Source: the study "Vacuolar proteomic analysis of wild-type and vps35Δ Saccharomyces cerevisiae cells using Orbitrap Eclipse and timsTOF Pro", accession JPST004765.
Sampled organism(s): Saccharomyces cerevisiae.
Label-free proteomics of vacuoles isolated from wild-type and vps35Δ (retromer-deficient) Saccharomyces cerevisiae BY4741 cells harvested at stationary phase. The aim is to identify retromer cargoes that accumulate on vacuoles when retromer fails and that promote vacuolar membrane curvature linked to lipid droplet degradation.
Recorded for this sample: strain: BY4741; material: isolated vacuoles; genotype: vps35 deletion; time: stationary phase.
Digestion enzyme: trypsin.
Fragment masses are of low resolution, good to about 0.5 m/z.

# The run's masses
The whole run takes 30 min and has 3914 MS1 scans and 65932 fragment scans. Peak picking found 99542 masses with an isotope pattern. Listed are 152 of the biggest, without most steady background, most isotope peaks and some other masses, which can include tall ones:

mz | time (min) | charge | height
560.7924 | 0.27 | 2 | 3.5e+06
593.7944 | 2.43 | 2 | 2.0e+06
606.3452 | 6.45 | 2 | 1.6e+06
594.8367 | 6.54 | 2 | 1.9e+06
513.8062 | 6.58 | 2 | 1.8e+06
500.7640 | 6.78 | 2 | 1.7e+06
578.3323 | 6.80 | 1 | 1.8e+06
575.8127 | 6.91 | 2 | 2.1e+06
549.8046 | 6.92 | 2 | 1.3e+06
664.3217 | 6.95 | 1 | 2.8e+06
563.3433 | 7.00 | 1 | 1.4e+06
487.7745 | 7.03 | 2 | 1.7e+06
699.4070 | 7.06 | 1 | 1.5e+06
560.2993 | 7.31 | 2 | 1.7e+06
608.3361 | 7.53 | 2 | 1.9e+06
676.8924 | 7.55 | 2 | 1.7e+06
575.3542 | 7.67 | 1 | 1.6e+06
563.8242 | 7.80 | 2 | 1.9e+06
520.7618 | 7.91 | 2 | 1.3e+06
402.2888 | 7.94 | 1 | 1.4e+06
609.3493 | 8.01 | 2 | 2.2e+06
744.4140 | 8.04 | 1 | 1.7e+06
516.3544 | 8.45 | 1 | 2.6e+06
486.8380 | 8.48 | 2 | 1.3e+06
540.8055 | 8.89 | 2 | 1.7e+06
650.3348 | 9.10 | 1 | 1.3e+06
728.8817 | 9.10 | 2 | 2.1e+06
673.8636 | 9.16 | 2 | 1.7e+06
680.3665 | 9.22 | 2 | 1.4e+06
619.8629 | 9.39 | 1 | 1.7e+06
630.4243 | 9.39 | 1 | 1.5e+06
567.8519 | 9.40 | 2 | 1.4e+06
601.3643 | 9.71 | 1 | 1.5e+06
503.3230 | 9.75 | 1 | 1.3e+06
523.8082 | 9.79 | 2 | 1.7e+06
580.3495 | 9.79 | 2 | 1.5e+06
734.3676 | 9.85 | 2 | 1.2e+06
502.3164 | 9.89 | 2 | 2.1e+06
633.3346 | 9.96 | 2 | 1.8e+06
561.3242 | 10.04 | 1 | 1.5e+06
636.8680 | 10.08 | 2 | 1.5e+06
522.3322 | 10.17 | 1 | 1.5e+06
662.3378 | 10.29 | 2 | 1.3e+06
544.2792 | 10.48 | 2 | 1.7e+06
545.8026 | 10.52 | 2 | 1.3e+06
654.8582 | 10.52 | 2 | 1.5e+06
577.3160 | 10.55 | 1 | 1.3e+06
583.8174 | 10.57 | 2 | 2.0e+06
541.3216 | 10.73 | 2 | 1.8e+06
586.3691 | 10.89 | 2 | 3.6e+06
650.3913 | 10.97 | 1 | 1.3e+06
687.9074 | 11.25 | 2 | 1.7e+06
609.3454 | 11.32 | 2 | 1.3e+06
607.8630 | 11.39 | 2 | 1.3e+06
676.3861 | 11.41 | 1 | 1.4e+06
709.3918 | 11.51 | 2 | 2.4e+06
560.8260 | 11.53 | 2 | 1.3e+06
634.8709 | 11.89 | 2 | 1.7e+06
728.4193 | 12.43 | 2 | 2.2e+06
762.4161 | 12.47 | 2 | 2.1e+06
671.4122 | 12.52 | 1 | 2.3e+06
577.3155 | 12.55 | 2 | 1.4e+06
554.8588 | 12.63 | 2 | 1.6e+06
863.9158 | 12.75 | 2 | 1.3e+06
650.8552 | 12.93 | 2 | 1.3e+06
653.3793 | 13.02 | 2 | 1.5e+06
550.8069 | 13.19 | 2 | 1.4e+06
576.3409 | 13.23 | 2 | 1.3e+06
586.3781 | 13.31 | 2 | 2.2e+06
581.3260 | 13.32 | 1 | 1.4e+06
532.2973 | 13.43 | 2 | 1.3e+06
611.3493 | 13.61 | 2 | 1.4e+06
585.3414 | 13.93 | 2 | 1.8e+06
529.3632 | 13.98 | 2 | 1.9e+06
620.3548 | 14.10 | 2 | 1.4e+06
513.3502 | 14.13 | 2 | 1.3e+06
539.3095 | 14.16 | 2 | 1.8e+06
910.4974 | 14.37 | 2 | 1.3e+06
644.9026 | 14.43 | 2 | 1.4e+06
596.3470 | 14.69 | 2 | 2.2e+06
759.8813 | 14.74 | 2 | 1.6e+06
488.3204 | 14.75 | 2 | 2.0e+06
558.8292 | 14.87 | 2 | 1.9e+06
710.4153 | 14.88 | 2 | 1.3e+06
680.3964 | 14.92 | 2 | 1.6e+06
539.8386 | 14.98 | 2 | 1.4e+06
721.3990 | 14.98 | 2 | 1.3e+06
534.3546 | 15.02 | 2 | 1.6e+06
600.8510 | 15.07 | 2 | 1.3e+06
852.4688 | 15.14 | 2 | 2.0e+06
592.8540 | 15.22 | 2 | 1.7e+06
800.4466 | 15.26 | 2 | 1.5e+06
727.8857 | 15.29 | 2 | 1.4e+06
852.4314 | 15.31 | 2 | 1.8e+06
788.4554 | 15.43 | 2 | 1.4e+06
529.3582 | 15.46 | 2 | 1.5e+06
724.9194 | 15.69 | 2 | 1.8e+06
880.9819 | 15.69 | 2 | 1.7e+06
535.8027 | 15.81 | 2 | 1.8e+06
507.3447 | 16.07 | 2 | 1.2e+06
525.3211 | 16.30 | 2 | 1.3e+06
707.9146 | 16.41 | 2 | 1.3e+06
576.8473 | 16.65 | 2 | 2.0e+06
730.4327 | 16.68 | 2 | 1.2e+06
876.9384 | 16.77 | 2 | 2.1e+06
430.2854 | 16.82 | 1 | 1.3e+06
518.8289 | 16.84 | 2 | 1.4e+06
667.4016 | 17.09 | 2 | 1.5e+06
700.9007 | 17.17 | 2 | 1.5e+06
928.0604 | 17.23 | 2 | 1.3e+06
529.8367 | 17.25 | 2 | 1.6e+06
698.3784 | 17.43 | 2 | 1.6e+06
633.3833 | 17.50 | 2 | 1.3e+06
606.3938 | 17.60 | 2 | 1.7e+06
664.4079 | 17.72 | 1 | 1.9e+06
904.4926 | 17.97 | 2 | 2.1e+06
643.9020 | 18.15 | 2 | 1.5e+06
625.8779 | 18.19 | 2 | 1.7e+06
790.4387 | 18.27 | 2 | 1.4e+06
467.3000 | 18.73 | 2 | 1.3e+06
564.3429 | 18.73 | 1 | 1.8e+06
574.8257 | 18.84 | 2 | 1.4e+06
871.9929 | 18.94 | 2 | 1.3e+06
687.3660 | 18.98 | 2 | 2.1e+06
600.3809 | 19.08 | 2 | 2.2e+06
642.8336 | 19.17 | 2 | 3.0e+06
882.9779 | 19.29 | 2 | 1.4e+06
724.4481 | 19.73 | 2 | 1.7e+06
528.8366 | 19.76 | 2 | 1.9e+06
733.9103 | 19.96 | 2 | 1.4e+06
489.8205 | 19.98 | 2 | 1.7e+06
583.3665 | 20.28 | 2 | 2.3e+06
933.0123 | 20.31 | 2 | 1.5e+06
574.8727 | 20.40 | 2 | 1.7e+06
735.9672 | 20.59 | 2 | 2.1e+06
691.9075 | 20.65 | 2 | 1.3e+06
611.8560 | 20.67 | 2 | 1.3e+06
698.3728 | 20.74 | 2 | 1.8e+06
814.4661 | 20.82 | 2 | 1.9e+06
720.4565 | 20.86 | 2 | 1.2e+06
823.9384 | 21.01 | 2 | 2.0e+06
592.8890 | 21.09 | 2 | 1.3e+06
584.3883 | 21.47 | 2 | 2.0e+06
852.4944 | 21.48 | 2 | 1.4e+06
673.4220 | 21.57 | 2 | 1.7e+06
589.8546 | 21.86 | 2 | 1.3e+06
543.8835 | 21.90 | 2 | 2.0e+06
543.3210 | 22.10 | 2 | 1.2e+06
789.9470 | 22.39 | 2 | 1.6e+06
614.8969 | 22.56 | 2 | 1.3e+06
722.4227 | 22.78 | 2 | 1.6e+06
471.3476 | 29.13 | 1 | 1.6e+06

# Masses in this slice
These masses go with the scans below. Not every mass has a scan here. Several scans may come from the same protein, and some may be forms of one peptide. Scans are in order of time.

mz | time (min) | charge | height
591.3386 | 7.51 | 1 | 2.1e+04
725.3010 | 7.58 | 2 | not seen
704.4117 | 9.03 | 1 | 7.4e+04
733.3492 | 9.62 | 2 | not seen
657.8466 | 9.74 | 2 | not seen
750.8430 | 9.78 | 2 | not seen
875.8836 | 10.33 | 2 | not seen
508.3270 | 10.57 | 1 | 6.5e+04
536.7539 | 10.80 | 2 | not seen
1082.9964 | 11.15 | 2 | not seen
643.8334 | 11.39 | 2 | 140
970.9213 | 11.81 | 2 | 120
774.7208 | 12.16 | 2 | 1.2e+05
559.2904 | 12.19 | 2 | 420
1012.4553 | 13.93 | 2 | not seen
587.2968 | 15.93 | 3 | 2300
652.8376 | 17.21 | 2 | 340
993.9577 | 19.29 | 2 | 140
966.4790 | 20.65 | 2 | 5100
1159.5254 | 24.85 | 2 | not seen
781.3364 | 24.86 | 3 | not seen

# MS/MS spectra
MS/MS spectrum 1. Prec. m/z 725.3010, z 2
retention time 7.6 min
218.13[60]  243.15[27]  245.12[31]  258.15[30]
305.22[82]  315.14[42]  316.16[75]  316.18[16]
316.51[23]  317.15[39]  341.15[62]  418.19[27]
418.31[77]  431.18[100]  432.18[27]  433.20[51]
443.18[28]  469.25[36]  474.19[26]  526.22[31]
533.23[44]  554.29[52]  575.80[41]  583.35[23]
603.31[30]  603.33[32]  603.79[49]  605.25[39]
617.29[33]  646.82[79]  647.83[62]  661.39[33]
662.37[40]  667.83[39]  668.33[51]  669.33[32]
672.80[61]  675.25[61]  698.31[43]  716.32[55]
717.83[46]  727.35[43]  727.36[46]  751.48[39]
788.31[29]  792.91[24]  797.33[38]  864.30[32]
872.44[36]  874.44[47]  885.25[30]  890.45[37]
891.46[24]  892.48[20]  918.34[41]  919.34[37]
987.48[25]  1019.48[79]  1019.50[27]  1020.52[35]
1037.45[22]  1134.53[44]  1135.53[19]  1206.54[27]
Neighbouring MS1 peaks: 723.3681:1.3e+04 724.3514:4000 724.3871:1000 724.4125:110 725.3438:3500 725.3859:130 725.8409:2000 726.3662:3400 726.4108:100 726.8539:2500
Peak labels: 218.13 y2 | 245.12 b2 | 305.22 y3 | 316.16 b3 | 418.31 y4 | 431.18 b4 | 432.18 b4 M+1 | 603.33 y11^2 | 661.39 y6 | 667.83 y12^2 | 675.25 b6 | 716.32 parent-H2O^2 | 890.45 y8 | 891.46 y8 M+1 | 918.34 b8 | 1019.48 y9 | 1134.53 y10 | 1135.53 y10 M+1
Best candidate: DEADEDNENLSAK (prob. 0.99)
Protein: Protein MLP1 (MLP1, Q02455)

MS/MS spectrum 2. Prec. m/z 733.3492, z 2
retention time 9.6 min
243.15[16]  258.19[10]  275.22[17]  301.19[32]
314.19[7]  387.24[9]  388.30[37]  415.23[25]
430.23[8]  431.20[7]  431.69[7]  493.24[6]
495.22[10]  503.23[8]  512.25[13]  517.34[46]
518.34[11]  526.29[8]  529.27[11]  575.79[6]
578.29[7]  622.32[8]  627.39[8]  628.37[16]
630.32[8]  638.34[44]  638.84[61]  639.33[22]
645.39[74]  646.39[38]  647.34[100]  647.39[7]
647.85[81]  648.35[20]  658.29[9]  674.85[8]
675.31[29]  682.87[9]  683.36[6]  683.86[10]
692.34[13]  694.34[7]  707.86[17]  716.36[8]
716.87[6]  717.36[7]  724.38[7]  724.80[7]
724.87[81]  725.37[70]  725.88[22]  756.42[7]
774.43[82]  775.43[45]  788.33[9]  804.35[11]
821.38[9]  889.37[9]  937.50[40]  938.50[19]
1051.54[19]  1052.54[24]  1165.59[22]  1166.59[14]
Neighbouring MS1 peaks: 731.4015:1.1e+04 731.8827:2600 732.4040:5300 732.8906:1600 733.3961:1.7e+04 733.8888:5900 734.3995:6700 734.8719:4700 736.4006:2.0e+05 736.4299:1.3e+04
Peak labels: 258.19 y2-NH3 | 275.22 y2 | 301.19 b3 | 387.24 a4 | 388.30 y3 | 415.23 b4 | 512.25 b5-NH3 | 517.34 y4 | 518.34 y4 M+1 | 526.29 y8^2 | 529.27 b5 | 627.39 y5-H2O | 628.37 y5-NH3 | 645.39 y5 | 646.39 y5 M+1 | 647.34 y10^2 | 675.31 b6-NH3 | 682.87 y11^2 | 692.34 b6 | 724.38 parent-H2O^2 | 756.42 y6-H2O | 774.43 y6 | 775.43 y6 M+1 | 804.35 b7-NH3 | 821.38 b7 | 937.50 y7 | 938.50 y7 M+1 | 1051.54 y8 | 1165.59 y9 | 1166.59 y9 M+1
Best candidate: TAQNNYEQELQK (prob. 0.99)
Protein: Protein MLP1 (MLP1, Q02455)

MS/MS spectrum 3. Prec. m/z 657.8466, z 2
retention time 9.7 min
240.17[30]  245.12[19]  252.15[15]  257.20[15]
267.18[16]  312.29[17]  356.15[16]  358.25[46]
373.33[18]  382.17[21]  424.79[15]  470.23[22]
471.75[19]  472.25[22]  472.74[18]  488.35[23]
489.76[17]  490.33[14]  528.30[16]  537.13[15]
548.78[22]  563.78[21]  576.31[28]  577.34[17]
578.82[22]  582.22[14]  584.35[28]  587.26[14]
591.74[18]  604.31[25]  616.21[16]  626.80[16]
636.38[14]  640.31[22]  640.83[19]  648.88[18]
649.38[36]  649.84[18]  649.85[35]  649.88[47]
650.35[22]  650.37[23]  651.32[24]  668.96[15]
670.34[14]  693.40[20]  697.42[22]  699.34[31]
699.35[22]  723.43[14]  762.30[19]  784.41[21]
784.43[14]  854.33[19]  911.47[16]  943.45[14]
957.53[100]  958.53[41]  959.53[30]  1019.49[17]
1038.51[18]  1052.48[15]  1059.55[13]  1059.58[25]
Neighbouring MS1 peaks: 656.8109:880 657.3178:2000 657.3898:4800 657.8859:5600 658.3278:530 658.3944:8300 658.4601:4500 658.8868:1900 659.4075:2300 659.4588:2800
Peak labels: 240.17 b2-NH3 | 257.20 b2 | 358.25 b3 | 373.33 y3 | 488.35 y4 | 584.35 b5 | 648.88 parent-H2O^2 | 957.53 y8 | 958.53 y8 M+1 | 1038.51 b9-NH3
Best candidate: KQTPENEDLLK (prob. 0.99)
Protein: Protein MLP1 (MLP1, Q02455)

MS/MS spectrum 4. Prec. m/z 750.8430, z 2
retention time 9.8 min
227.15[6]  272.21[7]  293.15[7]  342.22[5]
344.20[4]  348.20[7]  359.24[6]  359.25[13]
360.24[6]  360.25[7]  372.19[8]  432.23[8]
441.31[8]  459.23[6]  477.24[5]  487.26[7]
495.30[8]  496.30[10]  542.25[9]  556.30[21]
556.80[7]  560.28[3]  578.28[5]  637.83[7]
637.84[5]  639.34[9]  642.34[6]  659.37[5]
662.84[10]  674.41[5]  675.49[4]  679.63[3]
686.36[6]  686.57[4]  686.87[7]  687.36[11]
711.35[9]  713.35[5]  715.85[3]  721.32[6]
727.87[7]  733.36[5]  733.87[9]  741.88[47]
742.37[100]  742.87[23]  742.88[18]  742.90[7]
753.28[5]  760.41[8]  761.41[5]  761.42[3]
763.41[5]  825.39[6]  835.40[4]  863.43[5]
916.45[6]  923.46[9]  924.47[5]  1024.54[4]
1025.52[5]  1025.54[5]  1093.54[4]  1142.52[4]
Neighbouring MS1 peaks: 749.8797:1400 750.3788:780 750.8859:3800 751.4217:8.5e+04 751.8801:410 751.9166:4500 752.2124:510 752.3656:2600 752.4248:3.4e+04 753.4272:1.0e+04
Peak labels: 227.15 b2 | 272.21 y2 | 342.22 y3-NH3 | 359.25 y3 | 372.19 b3-H2O | 459.23 b4-H2O | 477.24 b4 | 496.30 y4 | 556.30 y9^2 | 560.28 b5-H2O | 578.28 b5 | 637.83 y10^2 | 642.34 y5-NH3 | 659.37 y5 | 686.36 y11^2 | 713.35 a6 | 741.88 parent-H2O^2 | 760.41 y6 | 761.41 y6 M+1 | 923.46 y7 | 924.47 y7 M+1 | 1024.54 y8 | 1093.54 y9-H2O | 1142.52 b9
Best candidate: EPYSTYTYHSPR (prob. 0.99)
Protein: Nicotinamidase (PNC1, P53184)

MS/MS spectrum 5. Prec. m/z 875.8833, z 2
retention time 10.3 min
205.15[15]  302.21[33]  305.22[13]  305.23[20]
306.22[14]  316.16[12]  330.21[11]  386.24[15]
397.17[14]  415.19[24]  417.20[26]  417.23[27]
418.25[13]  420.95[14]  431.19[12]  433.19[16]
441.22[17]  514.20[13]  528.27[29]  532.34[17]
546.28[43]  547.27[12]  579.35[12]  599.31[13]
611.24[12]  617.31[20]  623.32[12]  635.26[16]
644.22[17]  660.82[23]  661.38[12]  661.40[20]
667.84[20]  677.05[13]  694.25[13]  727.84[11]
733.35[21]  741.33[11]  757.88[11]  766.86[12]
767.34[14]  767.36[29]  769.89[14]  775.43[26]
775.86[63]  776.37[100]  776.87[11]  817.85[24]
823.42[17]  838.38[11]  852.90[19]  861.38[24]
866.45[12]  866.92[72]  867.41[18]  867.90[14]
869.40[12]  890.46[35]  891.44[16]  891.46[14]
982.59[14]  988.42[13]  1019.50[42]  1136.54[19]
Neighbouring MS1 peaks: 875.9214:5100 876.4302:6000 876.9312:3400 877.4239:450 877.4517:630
Against scan 1, this peptide measures about 301.16 Da heavier. Recurring here: that scan's y3, y6, y8, y9 and y12^2. Shifted by that mass: that scan's b2 to 546.28 (b5 here), b3 to 617.31 (b6 here).
Peak labels: 302.21 b3 | 305.23 y3 | 417.23 b4 | 528.27 b5-H2O | 532.34 y5 | 546.28 b5 | 547.27 b5 M+1 | 599.31 b6-H2O | 617.31 b6 | 661.40 y6 | 667.84 y12^2 | 775.43 y7 | 775.86 y14^2 | 861.38 b8 | 866.92 parent-H2O^2 | 890.46 y8 | 891.44 y8 M+1 | 1019.50 y9
Best candidate: SITDEADEDNENLSAK (prob. 0.99)
Protein: Protein MLP1 (MLP1, Q02455)

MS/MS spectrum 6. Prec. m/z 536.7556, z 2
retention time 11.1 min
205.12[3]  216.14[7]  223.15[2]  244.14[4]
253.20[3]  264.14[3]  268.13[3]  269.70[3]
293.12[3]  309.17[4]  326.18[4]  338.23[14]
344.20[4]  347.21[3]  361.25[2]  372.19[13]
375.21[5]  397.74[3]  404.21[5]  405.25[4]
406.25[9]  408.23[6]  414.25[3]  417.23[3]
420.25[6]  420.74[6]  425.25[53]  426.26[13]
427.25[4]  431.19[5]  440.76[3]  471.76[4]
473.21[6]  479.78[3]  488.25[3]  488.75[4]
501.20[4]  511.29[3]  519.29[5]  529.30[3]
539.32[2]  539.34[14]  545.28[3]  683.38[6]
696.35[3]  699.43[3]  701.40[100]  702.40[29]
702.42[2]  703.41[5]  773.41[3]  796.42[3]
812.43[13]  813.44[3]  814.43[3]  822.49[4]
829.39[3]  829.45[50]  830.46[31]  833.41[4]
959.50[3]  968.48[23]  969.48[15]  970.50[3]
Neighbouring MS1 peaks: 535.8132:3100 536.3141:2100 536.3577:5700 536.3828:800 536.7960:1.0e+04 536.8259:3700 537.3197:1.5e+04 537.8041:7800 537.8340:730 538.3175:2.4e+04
Peak labels: 216.14 a2 | 244.14 b2 | 338.23 y2 | 344.20 a3 | 372.19 b3 | 406.25 y6-H2O^2 | 408.23 y3-NH3 | 425.25 y3 | 426.26 y3 M+1 | 683.38 y5-H2O | 701.40 y5 | 702.40 y5 M+1 | 812.43 y6-NH3 | 813.44 y6-NH3 M+1 | 829.45 y6 | 830.46 y6 M+1
Best candidate: NEQYLSYR (prob. 0.99)
Protein: Protein MLP1 (MLP1, Q02455)

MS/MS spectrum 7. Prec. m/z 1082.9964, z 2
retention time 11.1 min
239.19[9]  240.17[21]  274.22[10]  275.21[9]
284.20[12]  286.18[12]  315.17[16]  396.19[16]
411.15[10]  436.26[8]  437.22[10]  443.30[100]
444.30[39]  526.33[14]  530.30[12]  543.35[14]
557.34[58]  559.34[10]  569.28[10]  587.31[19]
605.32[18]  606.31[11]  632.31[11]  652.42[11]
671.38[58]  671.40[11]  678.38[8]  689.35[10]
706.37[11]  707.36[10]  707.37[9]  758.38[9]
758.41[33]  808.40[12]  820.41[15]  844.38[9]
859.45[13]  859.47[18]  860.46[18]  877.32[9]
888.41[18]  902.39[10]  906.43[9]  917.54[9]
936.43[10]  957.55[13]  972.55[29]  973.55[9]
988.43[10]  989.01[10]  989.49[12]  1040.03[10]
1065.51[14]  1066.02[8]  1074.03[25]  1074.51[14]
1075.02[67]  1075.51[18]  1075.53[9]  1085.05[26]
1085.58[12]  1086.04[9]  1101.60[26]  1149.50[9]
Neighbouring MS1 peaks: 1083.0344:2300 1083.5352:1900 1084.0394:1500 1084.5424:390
Peak labels: 274.22 a3 | 275.21 y2 | 284.20 b3-H2O | 443.30 y4 | 444.30 y4 M+1 | 557.34 y5 | 587.31 b6-H2O | 605.32 b6 | 671.38 y6 | 678.38 a7 | 706.37 b7 | 758.41 y7 | 820.41 b8 | 859.47 y8 | 972.55 y9 | 973.55 y9 M+1 | 989.01 y18^2 | 1074.03 parent-H2O^2 | 1101.60 y10
Best candidate: STLSTDTNDEELTSNNPAQK (prob. 0.99)
Protein: Protein MLP1 (MLP1, Q02455)

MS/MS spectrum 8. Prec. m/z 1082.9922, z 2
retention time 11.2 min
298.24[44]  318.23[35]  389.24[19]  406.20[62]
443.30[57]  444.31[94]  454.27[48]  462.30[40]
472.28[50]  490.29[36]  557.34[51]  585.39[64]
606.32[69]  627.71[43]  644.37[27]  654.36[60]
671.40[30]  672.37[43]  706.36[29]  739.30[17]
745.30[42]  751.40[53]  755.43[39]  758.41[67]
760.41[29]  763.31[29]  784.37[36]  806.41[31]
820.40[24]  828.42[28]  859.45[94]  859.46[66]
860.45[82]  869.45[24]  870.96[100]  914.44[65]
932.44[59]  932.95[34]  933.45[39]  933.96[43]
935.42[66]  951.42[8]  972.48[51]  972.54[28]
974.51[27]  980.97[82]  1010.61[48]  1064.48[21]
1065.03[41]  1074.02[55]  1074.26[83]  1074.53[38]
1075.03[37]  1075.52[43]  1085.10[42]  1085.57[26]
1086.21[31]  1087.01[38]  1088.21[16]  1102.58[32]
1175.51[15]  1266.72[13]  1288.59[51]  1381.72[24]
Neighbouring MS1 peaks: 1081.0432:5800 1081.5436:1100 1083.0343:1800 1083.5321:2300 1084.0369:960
Same precursor as scan 7 and at about the same time. Shared peaks include scan 7's b7, b8, y4, y5, y6, y7, y8 and y9.
Peak labels: 389.24 b4 | 443.30 y4 | 462.30 a5 | 472.28 b5-H2O | 490.29 b5 | 557.34 y5 | 671.40 y6 | 706.36 b7 | 758.41 y7 | 820.40 b8 | 859.45 y8 | 932.44 y17^2 | 935.42 b9 | 972.48 y9 | 1064.48 b10 | 1074.26 parent-H2O^2 | 1175.51 b11-H2O | 1288.59 b12-H2O
Best candidate: STLSTDTNDEELTSNNPAQK (prob. 0.99)
Protein: Protein MLP1 (MLP1, Q02455)

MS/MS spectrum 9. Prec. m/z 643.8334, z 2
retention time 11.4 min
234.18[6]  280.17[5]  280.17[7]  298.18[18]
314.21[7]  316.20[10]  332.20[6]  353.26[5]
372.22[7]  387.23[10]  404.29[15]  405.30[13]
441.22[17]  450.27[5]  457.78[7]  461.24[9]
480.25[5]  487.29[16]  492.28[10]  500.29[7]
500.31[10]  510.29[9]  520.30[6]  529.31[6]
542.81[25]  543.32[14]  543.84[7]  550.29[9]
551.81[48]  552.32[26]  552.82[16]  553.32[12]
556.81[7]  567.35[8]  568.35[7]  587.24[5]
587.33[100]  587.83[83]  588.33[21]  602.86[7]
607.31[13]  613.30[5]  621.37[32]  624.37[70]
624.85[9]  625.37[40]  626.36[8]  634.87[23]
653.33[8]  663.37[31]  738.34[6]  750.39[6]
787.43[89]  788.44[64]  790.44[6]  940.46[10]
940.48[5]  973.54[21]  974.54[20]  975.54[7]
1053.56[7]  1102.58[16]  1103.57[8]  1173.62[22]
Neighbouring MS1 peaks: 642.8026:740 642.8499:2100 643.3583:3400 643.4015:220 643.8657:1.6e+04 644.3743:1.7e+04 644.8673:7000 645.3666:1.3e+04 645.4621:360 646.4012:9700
Peak labels: 234.18 y2 | 314.21 b3 | 332.20 b5^2 | 387.23 y4-NH3 | 404.29 y4 | 487.29 y8^2 | 500.31 b4 | 542.81 y9-H2O^2 | 550.29 y5-NH3 | 551.81 y9^2 | 567.35 y5 | 587.33 y10^2 | 607.31 y6-NH3 | 624.37 y6 | 634.87 parent-H2O^2 | 663.37 b5 | 787.43 y7 | 940.46 b8 | 973.54 y8 | 1053.56 b9 | 1102.58 y9 | 1103.57 y9 M+1 | 1173.62 y10
Best candidate: IAEK(cm)YGYGLSK (prob. 0.75)
Protein: Carboxypeptidase S (CPS1, P27614), if the peptide is right

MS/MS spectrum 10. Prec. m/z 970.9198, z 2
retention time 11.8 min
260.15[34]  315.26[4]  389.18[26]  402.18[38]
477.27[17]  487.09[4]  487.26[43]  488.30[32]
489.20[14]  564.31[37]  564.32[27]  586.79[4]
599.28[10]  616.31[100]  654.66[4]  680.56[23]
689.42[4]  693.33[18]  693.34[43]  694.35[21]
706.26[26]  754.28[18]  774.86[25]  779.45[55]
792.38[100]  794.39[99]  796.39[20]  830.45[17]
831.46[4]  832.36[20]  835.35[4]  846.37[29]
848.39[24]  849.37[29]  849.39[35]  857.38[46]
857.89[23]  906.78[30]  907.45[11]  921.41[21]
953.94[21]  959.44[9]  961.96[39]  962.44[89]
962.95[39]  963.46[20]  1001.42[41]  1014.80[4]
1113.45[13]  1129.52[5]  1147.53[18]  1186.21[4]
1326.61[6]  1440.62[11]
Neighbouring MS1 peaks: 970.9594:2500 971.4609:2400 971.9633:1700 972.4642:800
Peak labels: 477.27 y4 | 487.26 b4 | 564.31 y5 | 599.28 b5-NH3 | 616.31 b5 | 693.34 y6 | 694.35 y6 M+1 | 794.39 y7 | 846.37 b7 | 848.39 y15-H2O^2 | 857.38 y15^2 | 907.45 y8 | 961.96 parent-H2O^2 | 1129.52 b10-H2O | 1147.53 b10
Best candidate: NIMQEDDSTITESDSQK (prob. 0.99)
Protein: Protein MLP1 (MLP1, Q02455)

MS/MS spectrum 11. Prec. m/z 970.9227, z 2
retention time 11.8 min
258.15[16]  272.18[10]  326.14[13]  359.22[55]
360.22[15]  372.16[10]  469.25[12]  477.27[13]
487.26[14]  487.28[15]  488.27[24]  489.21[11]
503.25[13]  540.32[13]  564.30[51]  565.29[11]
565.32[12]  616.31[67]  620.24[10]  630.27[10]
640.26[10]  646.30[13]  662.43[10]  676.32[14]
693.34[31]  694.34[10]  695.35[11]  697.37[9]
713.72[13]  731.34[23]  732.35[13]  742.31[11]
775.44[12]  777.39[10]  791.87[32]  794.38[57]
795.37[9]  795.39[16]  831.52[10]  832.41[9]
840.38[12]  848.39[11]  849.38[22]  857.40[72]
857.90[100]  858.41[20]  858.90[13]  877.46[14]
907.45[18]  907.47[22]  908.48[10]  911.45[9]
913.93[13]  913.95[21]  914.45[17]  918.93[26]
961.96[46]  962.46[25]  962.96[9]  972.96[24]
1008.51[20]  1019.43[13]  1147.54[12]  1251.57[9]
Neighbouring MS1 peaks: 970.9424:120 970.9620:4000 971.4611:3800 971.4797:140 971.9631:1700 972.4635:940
Same precursor as scan 10 and at about the same time. The peaks in common include scan 10's b5, b10, y4, y5, y6, y7, y8 and y15^2.
Peak labels: 258.15 y2-NH3 | 359.22 b3 | 360.22 b3 M+1 | 469.25 b4-H2O | 477.27 y4 | 487.28 b4 | 564.30 y5 | 565.29 y5 M+1 | 616.31 b5 | 676.32 y6-NH3 | 693.34 y6 | 694.34 y6 M+1 | 731.34 b6 | 732.35 b6 M+1 | 777.39 y7-NH3 | 791.87 y14^2 | 794.38 y7 | 795.37 y7 M+1 | 857.40 y15^2 | 907.47 y8 | 908.48 y8 M+1 | 913.95 y16^2 | 961.96 parent-H2O^2 | 1008.51 y9 | 1147.54 b10
Best candidate: NIMQEDDSTITESDSQK (prob. 0.99)
Protein: Protein MLP1 (MLP1, Q02455)

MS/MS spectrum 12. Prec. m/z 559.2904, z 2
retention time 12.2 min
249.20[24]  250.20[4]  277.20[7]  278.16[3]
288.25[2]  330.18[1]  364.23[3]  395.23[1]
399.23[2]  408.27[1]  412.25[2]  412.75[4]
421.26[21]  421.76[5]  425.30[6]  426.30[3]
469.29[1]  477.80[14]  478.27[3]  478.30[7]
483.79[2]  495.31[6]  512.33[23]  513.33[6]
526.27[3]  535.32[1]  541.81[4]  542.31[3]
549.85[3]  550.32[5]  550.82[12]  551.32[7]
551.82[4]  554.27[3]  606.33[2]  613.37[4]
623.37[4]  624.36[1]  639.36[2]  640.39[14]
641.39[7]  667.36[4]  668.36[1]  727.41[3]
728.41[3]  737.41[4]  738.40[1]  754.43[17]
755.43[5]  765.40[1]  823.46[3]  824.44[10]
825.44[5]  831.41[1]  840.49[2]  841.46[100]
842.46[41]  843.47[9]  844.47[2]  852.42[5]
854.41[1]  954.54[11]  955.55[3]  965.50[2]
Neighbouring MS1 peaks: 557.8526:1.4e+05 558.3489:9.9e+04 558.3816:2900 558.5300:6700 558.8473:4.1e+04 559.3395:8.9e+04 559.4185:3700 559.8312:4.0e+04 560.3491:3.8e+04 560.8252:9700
Peak labels: 249.20 a2 | 277.20 b2 | 288.25 y2 | 364.23 b3 | 421.26 y7^2 | 425.30 y3 | 426.30 y3 M+1 | 477.80 y8^2 | 478.30 b4 | 495.31 y4-NH3 | 512.33 y4 | 513.33 y4 M+1 | 550.32 parent-H2O^2 | 606.33 b5 | 623.37 y5-NH3 | 624.36 y5-NH3 M+1 | 640.39 y5 | 641.39 y5 M+1 | 737.41 y6-NH3 | 738.40 y6-NH3 M+1 | 754.43 y6 | 755.43 y6 M+1 | 823.46 y7-H2O | 824.44 y7-NH3 | 825.44 y7-NH3 M+1 | 841.46 y7 | 842.46 y7 M+1 | 954.54 y8 | 955.55 y8 M+1
Best candidate: YISNQSHLR (prob. 0.99)
Protein: Carboxypeptidase S (CPS1, P27614)

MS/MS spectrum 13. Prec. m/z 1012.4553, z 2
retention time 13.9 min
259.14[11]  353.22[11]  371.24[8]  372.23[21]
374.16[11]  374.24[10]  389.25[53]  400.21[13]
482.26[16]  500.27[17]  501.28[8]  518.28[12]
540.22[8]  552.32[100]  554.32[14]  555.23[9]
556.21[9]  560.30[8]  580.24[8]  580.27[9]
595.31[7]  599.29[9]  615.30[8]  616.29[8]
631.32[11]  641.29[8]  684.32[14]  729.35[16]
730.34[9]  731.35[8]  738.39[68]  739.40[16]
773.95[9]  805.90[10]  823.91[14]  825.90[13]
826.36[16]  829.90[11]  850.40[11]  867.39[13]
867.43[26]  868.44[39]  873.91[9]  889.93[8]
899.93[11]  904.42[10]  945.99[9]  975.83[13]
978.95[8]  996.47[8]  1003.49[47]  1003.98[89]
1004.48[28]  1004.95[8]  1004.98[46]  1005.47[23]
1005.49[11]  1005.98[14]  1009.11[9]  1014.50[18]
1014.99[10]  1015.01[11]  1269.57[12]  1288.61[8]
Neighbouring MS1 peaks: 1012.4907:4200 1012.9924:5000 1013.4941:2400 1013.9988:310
Peak labels: 353.22 b3-H2O | 371.24 b3 | 372.23 y3-NH3 | 389.25 y3 | 482.26 b4-H2O | 500.27 b4 | 552.32 y4 | 615.30 b5 | 729.35 b6 | 730.34 b6 M+1 | 738.39 y5 | 739.40 y5 M+1 | 826.36 b7-NH3 | 850.40 y6-NH3 | 867.43 y6 | 1003.49 parent-H2O^2 | 1269.57 b11-NH3
Best candidate: QLEEDNNSNIEWYQNK (prob. 0.99)
Protein: Protein MLP1 (MLP1, Q02455)

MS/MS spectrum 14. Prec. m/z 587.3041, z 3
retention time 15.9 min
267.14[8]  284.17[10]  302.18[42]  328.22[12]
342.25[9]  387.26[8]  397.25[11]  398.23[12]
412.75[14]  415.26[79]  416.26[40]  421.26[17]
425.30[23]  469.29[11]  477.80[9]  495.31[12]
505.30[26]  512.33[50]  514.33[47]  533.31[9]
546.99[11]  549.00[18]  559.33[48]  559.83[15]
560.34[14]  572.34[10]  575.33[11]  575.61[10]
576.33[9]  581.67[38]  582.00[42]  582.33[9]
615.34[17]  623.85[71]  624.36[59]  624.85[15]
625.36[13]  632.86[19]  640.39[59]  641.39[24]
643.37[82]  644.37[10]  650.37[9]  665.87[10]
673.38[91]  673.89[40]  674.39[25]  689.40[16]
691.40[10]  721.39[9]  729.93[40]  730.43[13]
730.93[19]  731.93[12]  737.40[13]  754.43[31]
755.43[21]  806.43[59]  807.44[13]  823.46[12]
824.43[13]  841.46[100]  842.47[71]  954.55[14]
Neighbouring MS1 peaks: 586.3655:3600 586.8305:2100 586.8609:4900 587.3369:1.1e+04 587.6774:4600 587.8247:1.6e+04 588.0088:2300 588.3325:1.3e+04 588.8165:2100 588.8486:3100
Against scan 12, the neutral mass is about 642.32 Da heavier. Recurring here: that scan's y3, y4, y5, y6, y7, y7^2, y8 and y8^2.
Peak labels: 284.17 b2-H2O | 302.18 b2 | 387.26 a3 | 397.25 b3-H2O | 398.23 b3-NH3 | 415.26 b3 | 421.26 y7^2 | 425.30 y3 | 477.80 y8^2 | 512.33 y4 | 514.33 b4 | 559.33 y9^2 | 581.67 parent-H2O^3 | 623.85 y10^2 | 640.39 y5 | 641.39 y5 M+1 | 643.37 b5 | 644.37 b5 M+1 | 673.38 y11^2 | 729.93 y12^2 | 754.43 y6 | 806.43 b6 | 807.44 b6 M+1 | 841.46 y7 | 954.55 y8
Best candidate: DK(cm)LVEYISNQSHLR (prob. 0.75)
Protein: Carboxypeptidase S (CPS1, P27614), if the peptide is right

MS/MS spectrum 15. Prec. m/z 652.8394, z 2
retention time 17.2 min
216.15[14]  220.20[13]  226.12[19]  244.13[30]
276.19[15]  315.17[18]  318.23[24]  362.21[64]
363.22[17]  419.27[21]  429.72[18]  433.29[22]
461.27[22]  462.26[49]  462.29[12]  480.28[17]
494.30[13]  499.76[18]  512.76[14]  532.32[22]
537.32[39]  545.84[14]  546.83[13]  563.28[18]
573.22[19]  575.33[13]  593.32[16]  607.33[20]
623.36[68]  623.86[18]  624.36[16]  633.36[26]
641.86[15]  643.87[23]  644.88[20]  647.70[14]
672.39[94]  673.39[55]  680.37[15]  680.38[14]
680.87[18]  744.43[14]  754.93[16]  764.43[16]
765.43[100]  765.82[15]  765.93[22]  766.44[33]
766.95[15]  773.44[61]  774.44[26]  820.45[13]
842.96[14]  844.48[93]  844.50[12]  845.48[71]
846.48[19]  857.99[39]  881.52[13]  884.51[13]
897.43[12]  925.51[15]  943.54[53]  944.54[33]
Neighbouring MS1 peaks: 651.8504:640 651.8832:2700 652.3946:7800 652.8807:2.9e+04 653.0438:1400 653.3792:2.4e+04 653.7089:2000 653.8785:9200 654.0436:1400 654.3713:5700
Peak labels: 276.19 y2 | 362.21 b3 | 363.22 b3 M+1 | 433.29 a4 | 461.27 b4 | 462.26 y4 | 532.32 b5 | 545.84 y10^2 | 575.33 y5 | 633.36 b6 | 643.87 parent-H2O^2 | 672.39 y6 | 773.44 y7 | 774.44 y7 M+1 | 844.48 y8 | 925.51 y9-H2O | 943.54 y9 | 944.54 y9 M+1
Best candidate: DVFVATPIN(deam)AEK (prob. 0.95)
Protein: Carboxypeptidase S (CPS1, P27614)

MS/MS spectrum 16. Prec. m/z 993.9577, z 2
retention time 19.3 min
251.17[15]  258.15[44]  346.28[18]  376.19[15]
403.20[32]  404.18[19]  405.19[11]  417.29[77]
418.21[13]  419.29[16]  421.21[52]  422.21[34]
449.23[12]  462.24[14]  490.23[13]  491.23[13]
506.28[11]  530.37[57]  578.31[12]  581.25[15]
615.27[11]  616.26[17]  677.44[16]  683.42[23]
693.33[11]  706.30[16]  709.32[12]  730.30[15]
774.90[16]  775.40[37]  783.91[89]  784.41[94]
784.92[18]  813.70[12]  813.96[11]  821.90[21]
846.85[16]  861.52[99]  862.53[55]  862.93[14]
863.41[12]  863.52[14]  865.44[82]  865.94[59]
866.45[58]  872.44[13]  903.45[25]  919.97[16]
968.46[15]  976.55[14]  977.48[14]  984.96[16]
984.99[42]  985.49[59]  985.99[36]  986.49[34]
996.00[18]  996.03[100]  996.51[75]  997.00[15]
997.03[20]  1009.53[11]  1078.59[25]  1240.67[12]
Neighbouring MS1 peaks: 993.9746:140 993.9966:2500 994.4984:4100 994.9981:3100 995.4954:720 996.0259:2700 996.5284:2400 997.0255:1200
Peak labels: 258.15 b2 | 403.20 b3-H2O | 417.29 y3 | 418.21 y3 M+1 | 421.21 b3 | 490.23 a4 | 530.37 y4 | 615.27 b5-H2O | 616.26 b5-NH3 | 677.44 y5 | 730.30 b6-NH3 | 783.91 y13^2 | 861.52 y7 | 862.53 y7 M+1 | 865.44 y14^2 | 976.55 y8 | 984.99 parent-H2O^2 | 1240.67 y10
Best candidate: QEYPDNYTDPSFIELR (prob. 0.99)
Protein: Phosphatidylinositol N-acetylglucosaminyltransferase GPI2 subunit (GPI2, P46961)

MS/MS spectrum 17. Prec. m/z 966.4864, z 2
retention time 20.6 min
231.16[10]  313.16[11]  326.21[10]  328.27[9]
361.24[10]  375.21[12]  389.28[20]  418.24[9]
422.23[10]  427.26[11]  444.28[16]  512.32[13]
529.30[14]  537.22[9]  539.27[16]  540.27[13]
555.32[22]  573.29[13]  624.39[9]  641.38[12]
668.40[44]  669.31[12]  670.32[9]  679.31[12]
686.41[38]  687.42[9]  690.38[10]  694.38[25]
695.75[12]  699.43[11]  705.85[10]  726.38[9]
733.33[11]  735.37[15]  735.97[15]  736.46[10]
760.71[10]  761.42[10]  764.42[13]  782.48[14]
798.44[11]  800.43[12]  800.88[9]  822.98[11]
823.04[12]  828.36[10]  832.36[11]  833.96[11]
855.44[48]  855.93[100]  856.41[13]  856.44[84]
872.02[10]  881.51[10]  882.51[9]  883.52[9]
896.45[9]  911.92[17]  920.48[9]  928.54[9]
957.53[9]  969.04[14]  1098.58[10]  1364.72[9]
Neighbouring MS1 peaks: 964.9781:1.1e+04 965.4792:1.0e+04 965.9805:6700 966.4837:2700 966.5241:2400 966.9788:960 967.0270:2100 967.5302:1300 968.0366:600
Peak labels: 389.28 y3 | 444.28 a4 | 555.32 b5-H2O | 573.29 b5 | 668.40 b6-H2O | 686.41 b6 | 687.42 b6 M+1 | 690.38 y5 | 782.48 b7-NH3 | 957.53 parent-H2O^2
Best candidate: TQELTLLQSNNDWLEK (prob. 0.90)
Protein: Protein MLP1 (MLP1, Q02455)

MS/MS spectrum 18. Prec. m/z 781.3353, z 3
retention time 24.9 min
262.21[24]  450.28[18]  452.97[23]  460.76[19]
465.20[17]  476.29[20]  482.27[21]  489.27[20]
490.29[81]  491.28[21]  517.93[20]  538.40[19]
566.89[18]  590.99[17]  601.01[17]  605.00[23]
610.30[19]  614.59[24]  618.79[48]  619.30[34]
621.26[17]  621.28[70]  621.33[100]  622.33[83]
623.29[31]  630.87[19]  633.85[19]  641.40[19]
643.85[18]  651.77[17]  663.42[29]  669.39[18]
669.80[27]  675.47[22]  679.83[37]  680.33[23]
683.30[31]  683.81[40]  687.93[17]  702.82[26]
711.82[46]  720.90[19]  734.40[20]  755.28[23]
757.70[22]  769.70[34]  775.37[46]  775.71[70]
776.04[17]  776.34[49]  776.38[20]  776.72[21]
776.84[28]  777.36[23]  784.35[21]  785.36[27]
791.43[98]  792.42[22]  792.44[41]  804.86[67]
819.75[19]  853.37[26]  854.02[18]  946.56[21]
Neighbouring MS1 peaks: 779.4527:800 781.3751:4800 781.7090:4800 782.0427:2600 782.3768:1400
Peak labels: 262.21 y2 | 460.76 y8^2 | 489.27 y9^2 | 490.29 y4 | 491.28 y4 M+1 | 618.79 b11^2 | 621.26 b6 or y5 | 679.83 y12^2 | 683.30 b12^2 | 702.82 b13-H2O^2 | 711.82 b13^2 | 734.40 y6 | 775.71 parent-H2O^3 | 776.34 b14^2 | 784.35 b7 | 791.43 y7 | 792.42 y7 M+1 | 804.86 b15^2 | 853.37 b8-H2O | 946.56 y17^2
Best candidate: YGDDGIYSIIDEGEGIMEVDK with an aluminium ion in place of three protons (+23.958 Da) (unlocalised) (prob. 0.90)
Protein: Carboxypeptidase S (CPS1, P27614)

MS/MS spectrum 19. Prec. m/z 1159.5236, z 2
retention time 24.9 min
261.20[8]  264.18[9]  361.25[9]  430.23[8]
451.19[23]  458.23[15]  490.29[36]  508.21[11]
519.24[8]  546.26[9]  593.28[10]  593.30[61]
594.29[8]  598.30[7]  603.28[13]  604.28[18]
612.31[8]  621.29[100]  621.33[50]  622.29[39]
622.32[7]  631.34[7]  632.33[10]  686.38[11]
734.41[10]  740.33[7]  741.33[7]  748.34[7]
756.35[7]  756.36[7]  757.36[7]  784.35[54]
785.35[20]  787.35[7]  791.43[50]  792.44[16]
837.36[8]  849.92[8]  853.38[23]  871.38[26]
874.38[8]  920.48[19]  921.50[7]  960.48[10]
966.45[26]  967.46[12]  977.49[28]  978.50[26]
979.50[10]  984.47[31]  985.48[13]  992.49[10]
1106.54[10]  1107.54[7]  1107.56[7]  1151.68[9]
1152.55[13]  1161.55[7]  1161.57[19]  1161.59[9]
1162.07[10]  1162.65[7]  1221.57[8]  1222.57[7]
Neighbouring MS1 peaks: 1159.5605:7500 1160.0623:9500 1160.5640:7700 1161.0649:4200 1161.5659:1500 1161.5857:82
Compared with scan 18, this peptide measures about 23.95 Da lighter. The peaks in common include that scan's b7, y4, y6 and y7.
Peak labels: 361.25 y3 | 451.19 b4 | 490.29 y4 | 508.21 b5 | 593.30 a6 | 603.28 b6-H2O or y5-H2O | 604.28 y5-NH3 or b6-NH3 | 621.29 y5 or b6 | 734.41 y6 | 756.36 a7 | 784.35 b7 | 785.35 b7 M+1 | 791.43 y7 | 792.44 y7 M+1 | 853.38 b8-H2O | 871.38 b8 | 920.48 y8 | 921.50 y8 M+1 | 960.48 y9-NH3 | 966.45 b9-H2O | 967.46 b9-H2O M+1 | 977.49 y9 | 984.47 b9 | 985.48 b9 M+1 | 1106.54 y10 | 1107.54 y10 M+1 | 1221.57 y11 | 1222.57 y11 M+1
Best candidate: YGDDGIYSIIDEGEGIMEVDK (prob. 0.99)
Protein: Carboxypeptidase S (CPS1, P27614)

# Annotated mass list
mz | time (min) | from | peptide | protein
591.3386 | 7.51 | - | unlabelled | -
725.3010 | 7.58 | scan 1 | DEADEDNENLSAK | MLP1
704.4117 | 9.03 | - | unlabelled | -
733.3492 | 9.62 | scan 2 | TAQNNYEQELQK | MLP1
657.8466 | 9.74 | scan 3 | KQTPENEDLLK | MLP1
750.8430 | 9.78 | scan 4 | EPYSTYTYHSPR | PNC1
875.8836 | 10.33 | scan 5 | SITDEADEDNENLSAK | MLP1
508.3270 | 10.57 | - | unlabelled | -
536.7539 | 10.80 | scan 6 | NEQYLSYR | MLP1
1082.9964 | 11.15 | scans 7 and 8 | STLSTDTNDEELTSNNPAQK | MLP1
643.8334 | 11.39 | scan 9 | IAEK(cm)YGYGLSK (uncertain) | CPS1, if the peptide is right
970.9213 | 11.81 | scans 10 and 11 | NIMQEDDSTITESDSQK | MLP1
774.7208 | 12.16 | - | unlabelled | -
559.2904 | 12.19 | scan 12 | YISNQSHLR | CPS1
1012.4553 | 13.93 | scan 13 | QLEEDNNSNIEWYQNK | MLP1
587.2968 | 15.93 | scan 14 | DK(cm)LVEYISNQSHLR (uncertain) | CPS1, if the peptide is right
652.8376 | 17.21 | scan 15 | DVFVATPIN(deam)AEK | CPS1
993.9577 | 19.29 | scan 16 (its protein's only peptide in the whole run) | QEYPDNYTDPSFIELR | GPI2 (rests on one peptide)
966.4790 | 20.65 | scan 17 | TQELTLLQSNNDWLEK | MLP1
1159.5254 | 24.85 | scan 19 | YGDDGIYSIIDEGEGIMEVDK | CPS1
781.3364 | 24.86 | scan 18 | YGDDGIYSIIDEGEGIMEVDK, carrying an aluminium ion in place of three protons (+23.958 Da) at an undetermined site | CPS1

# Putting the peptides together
- Scans 1, 2, 3, 5, 6, 7, 8, 10, 11, 13 and 17: 9 peptides of Protein MLP1 (MLP1, Q02455). These scans cover residues 201-216, 222-229, 335-345, 366-381, 511-527, 832-847, 1038-1049 and 1775-1794 of its 1875 residues.
- Scans 12, 15, 18 and 19: 3 peptides of Carboxypeptidase S (CPS1, P27614). These scans cover residues 258-290 and 378-386 of its 576 residues. Scans 9 and 14 may belong here too.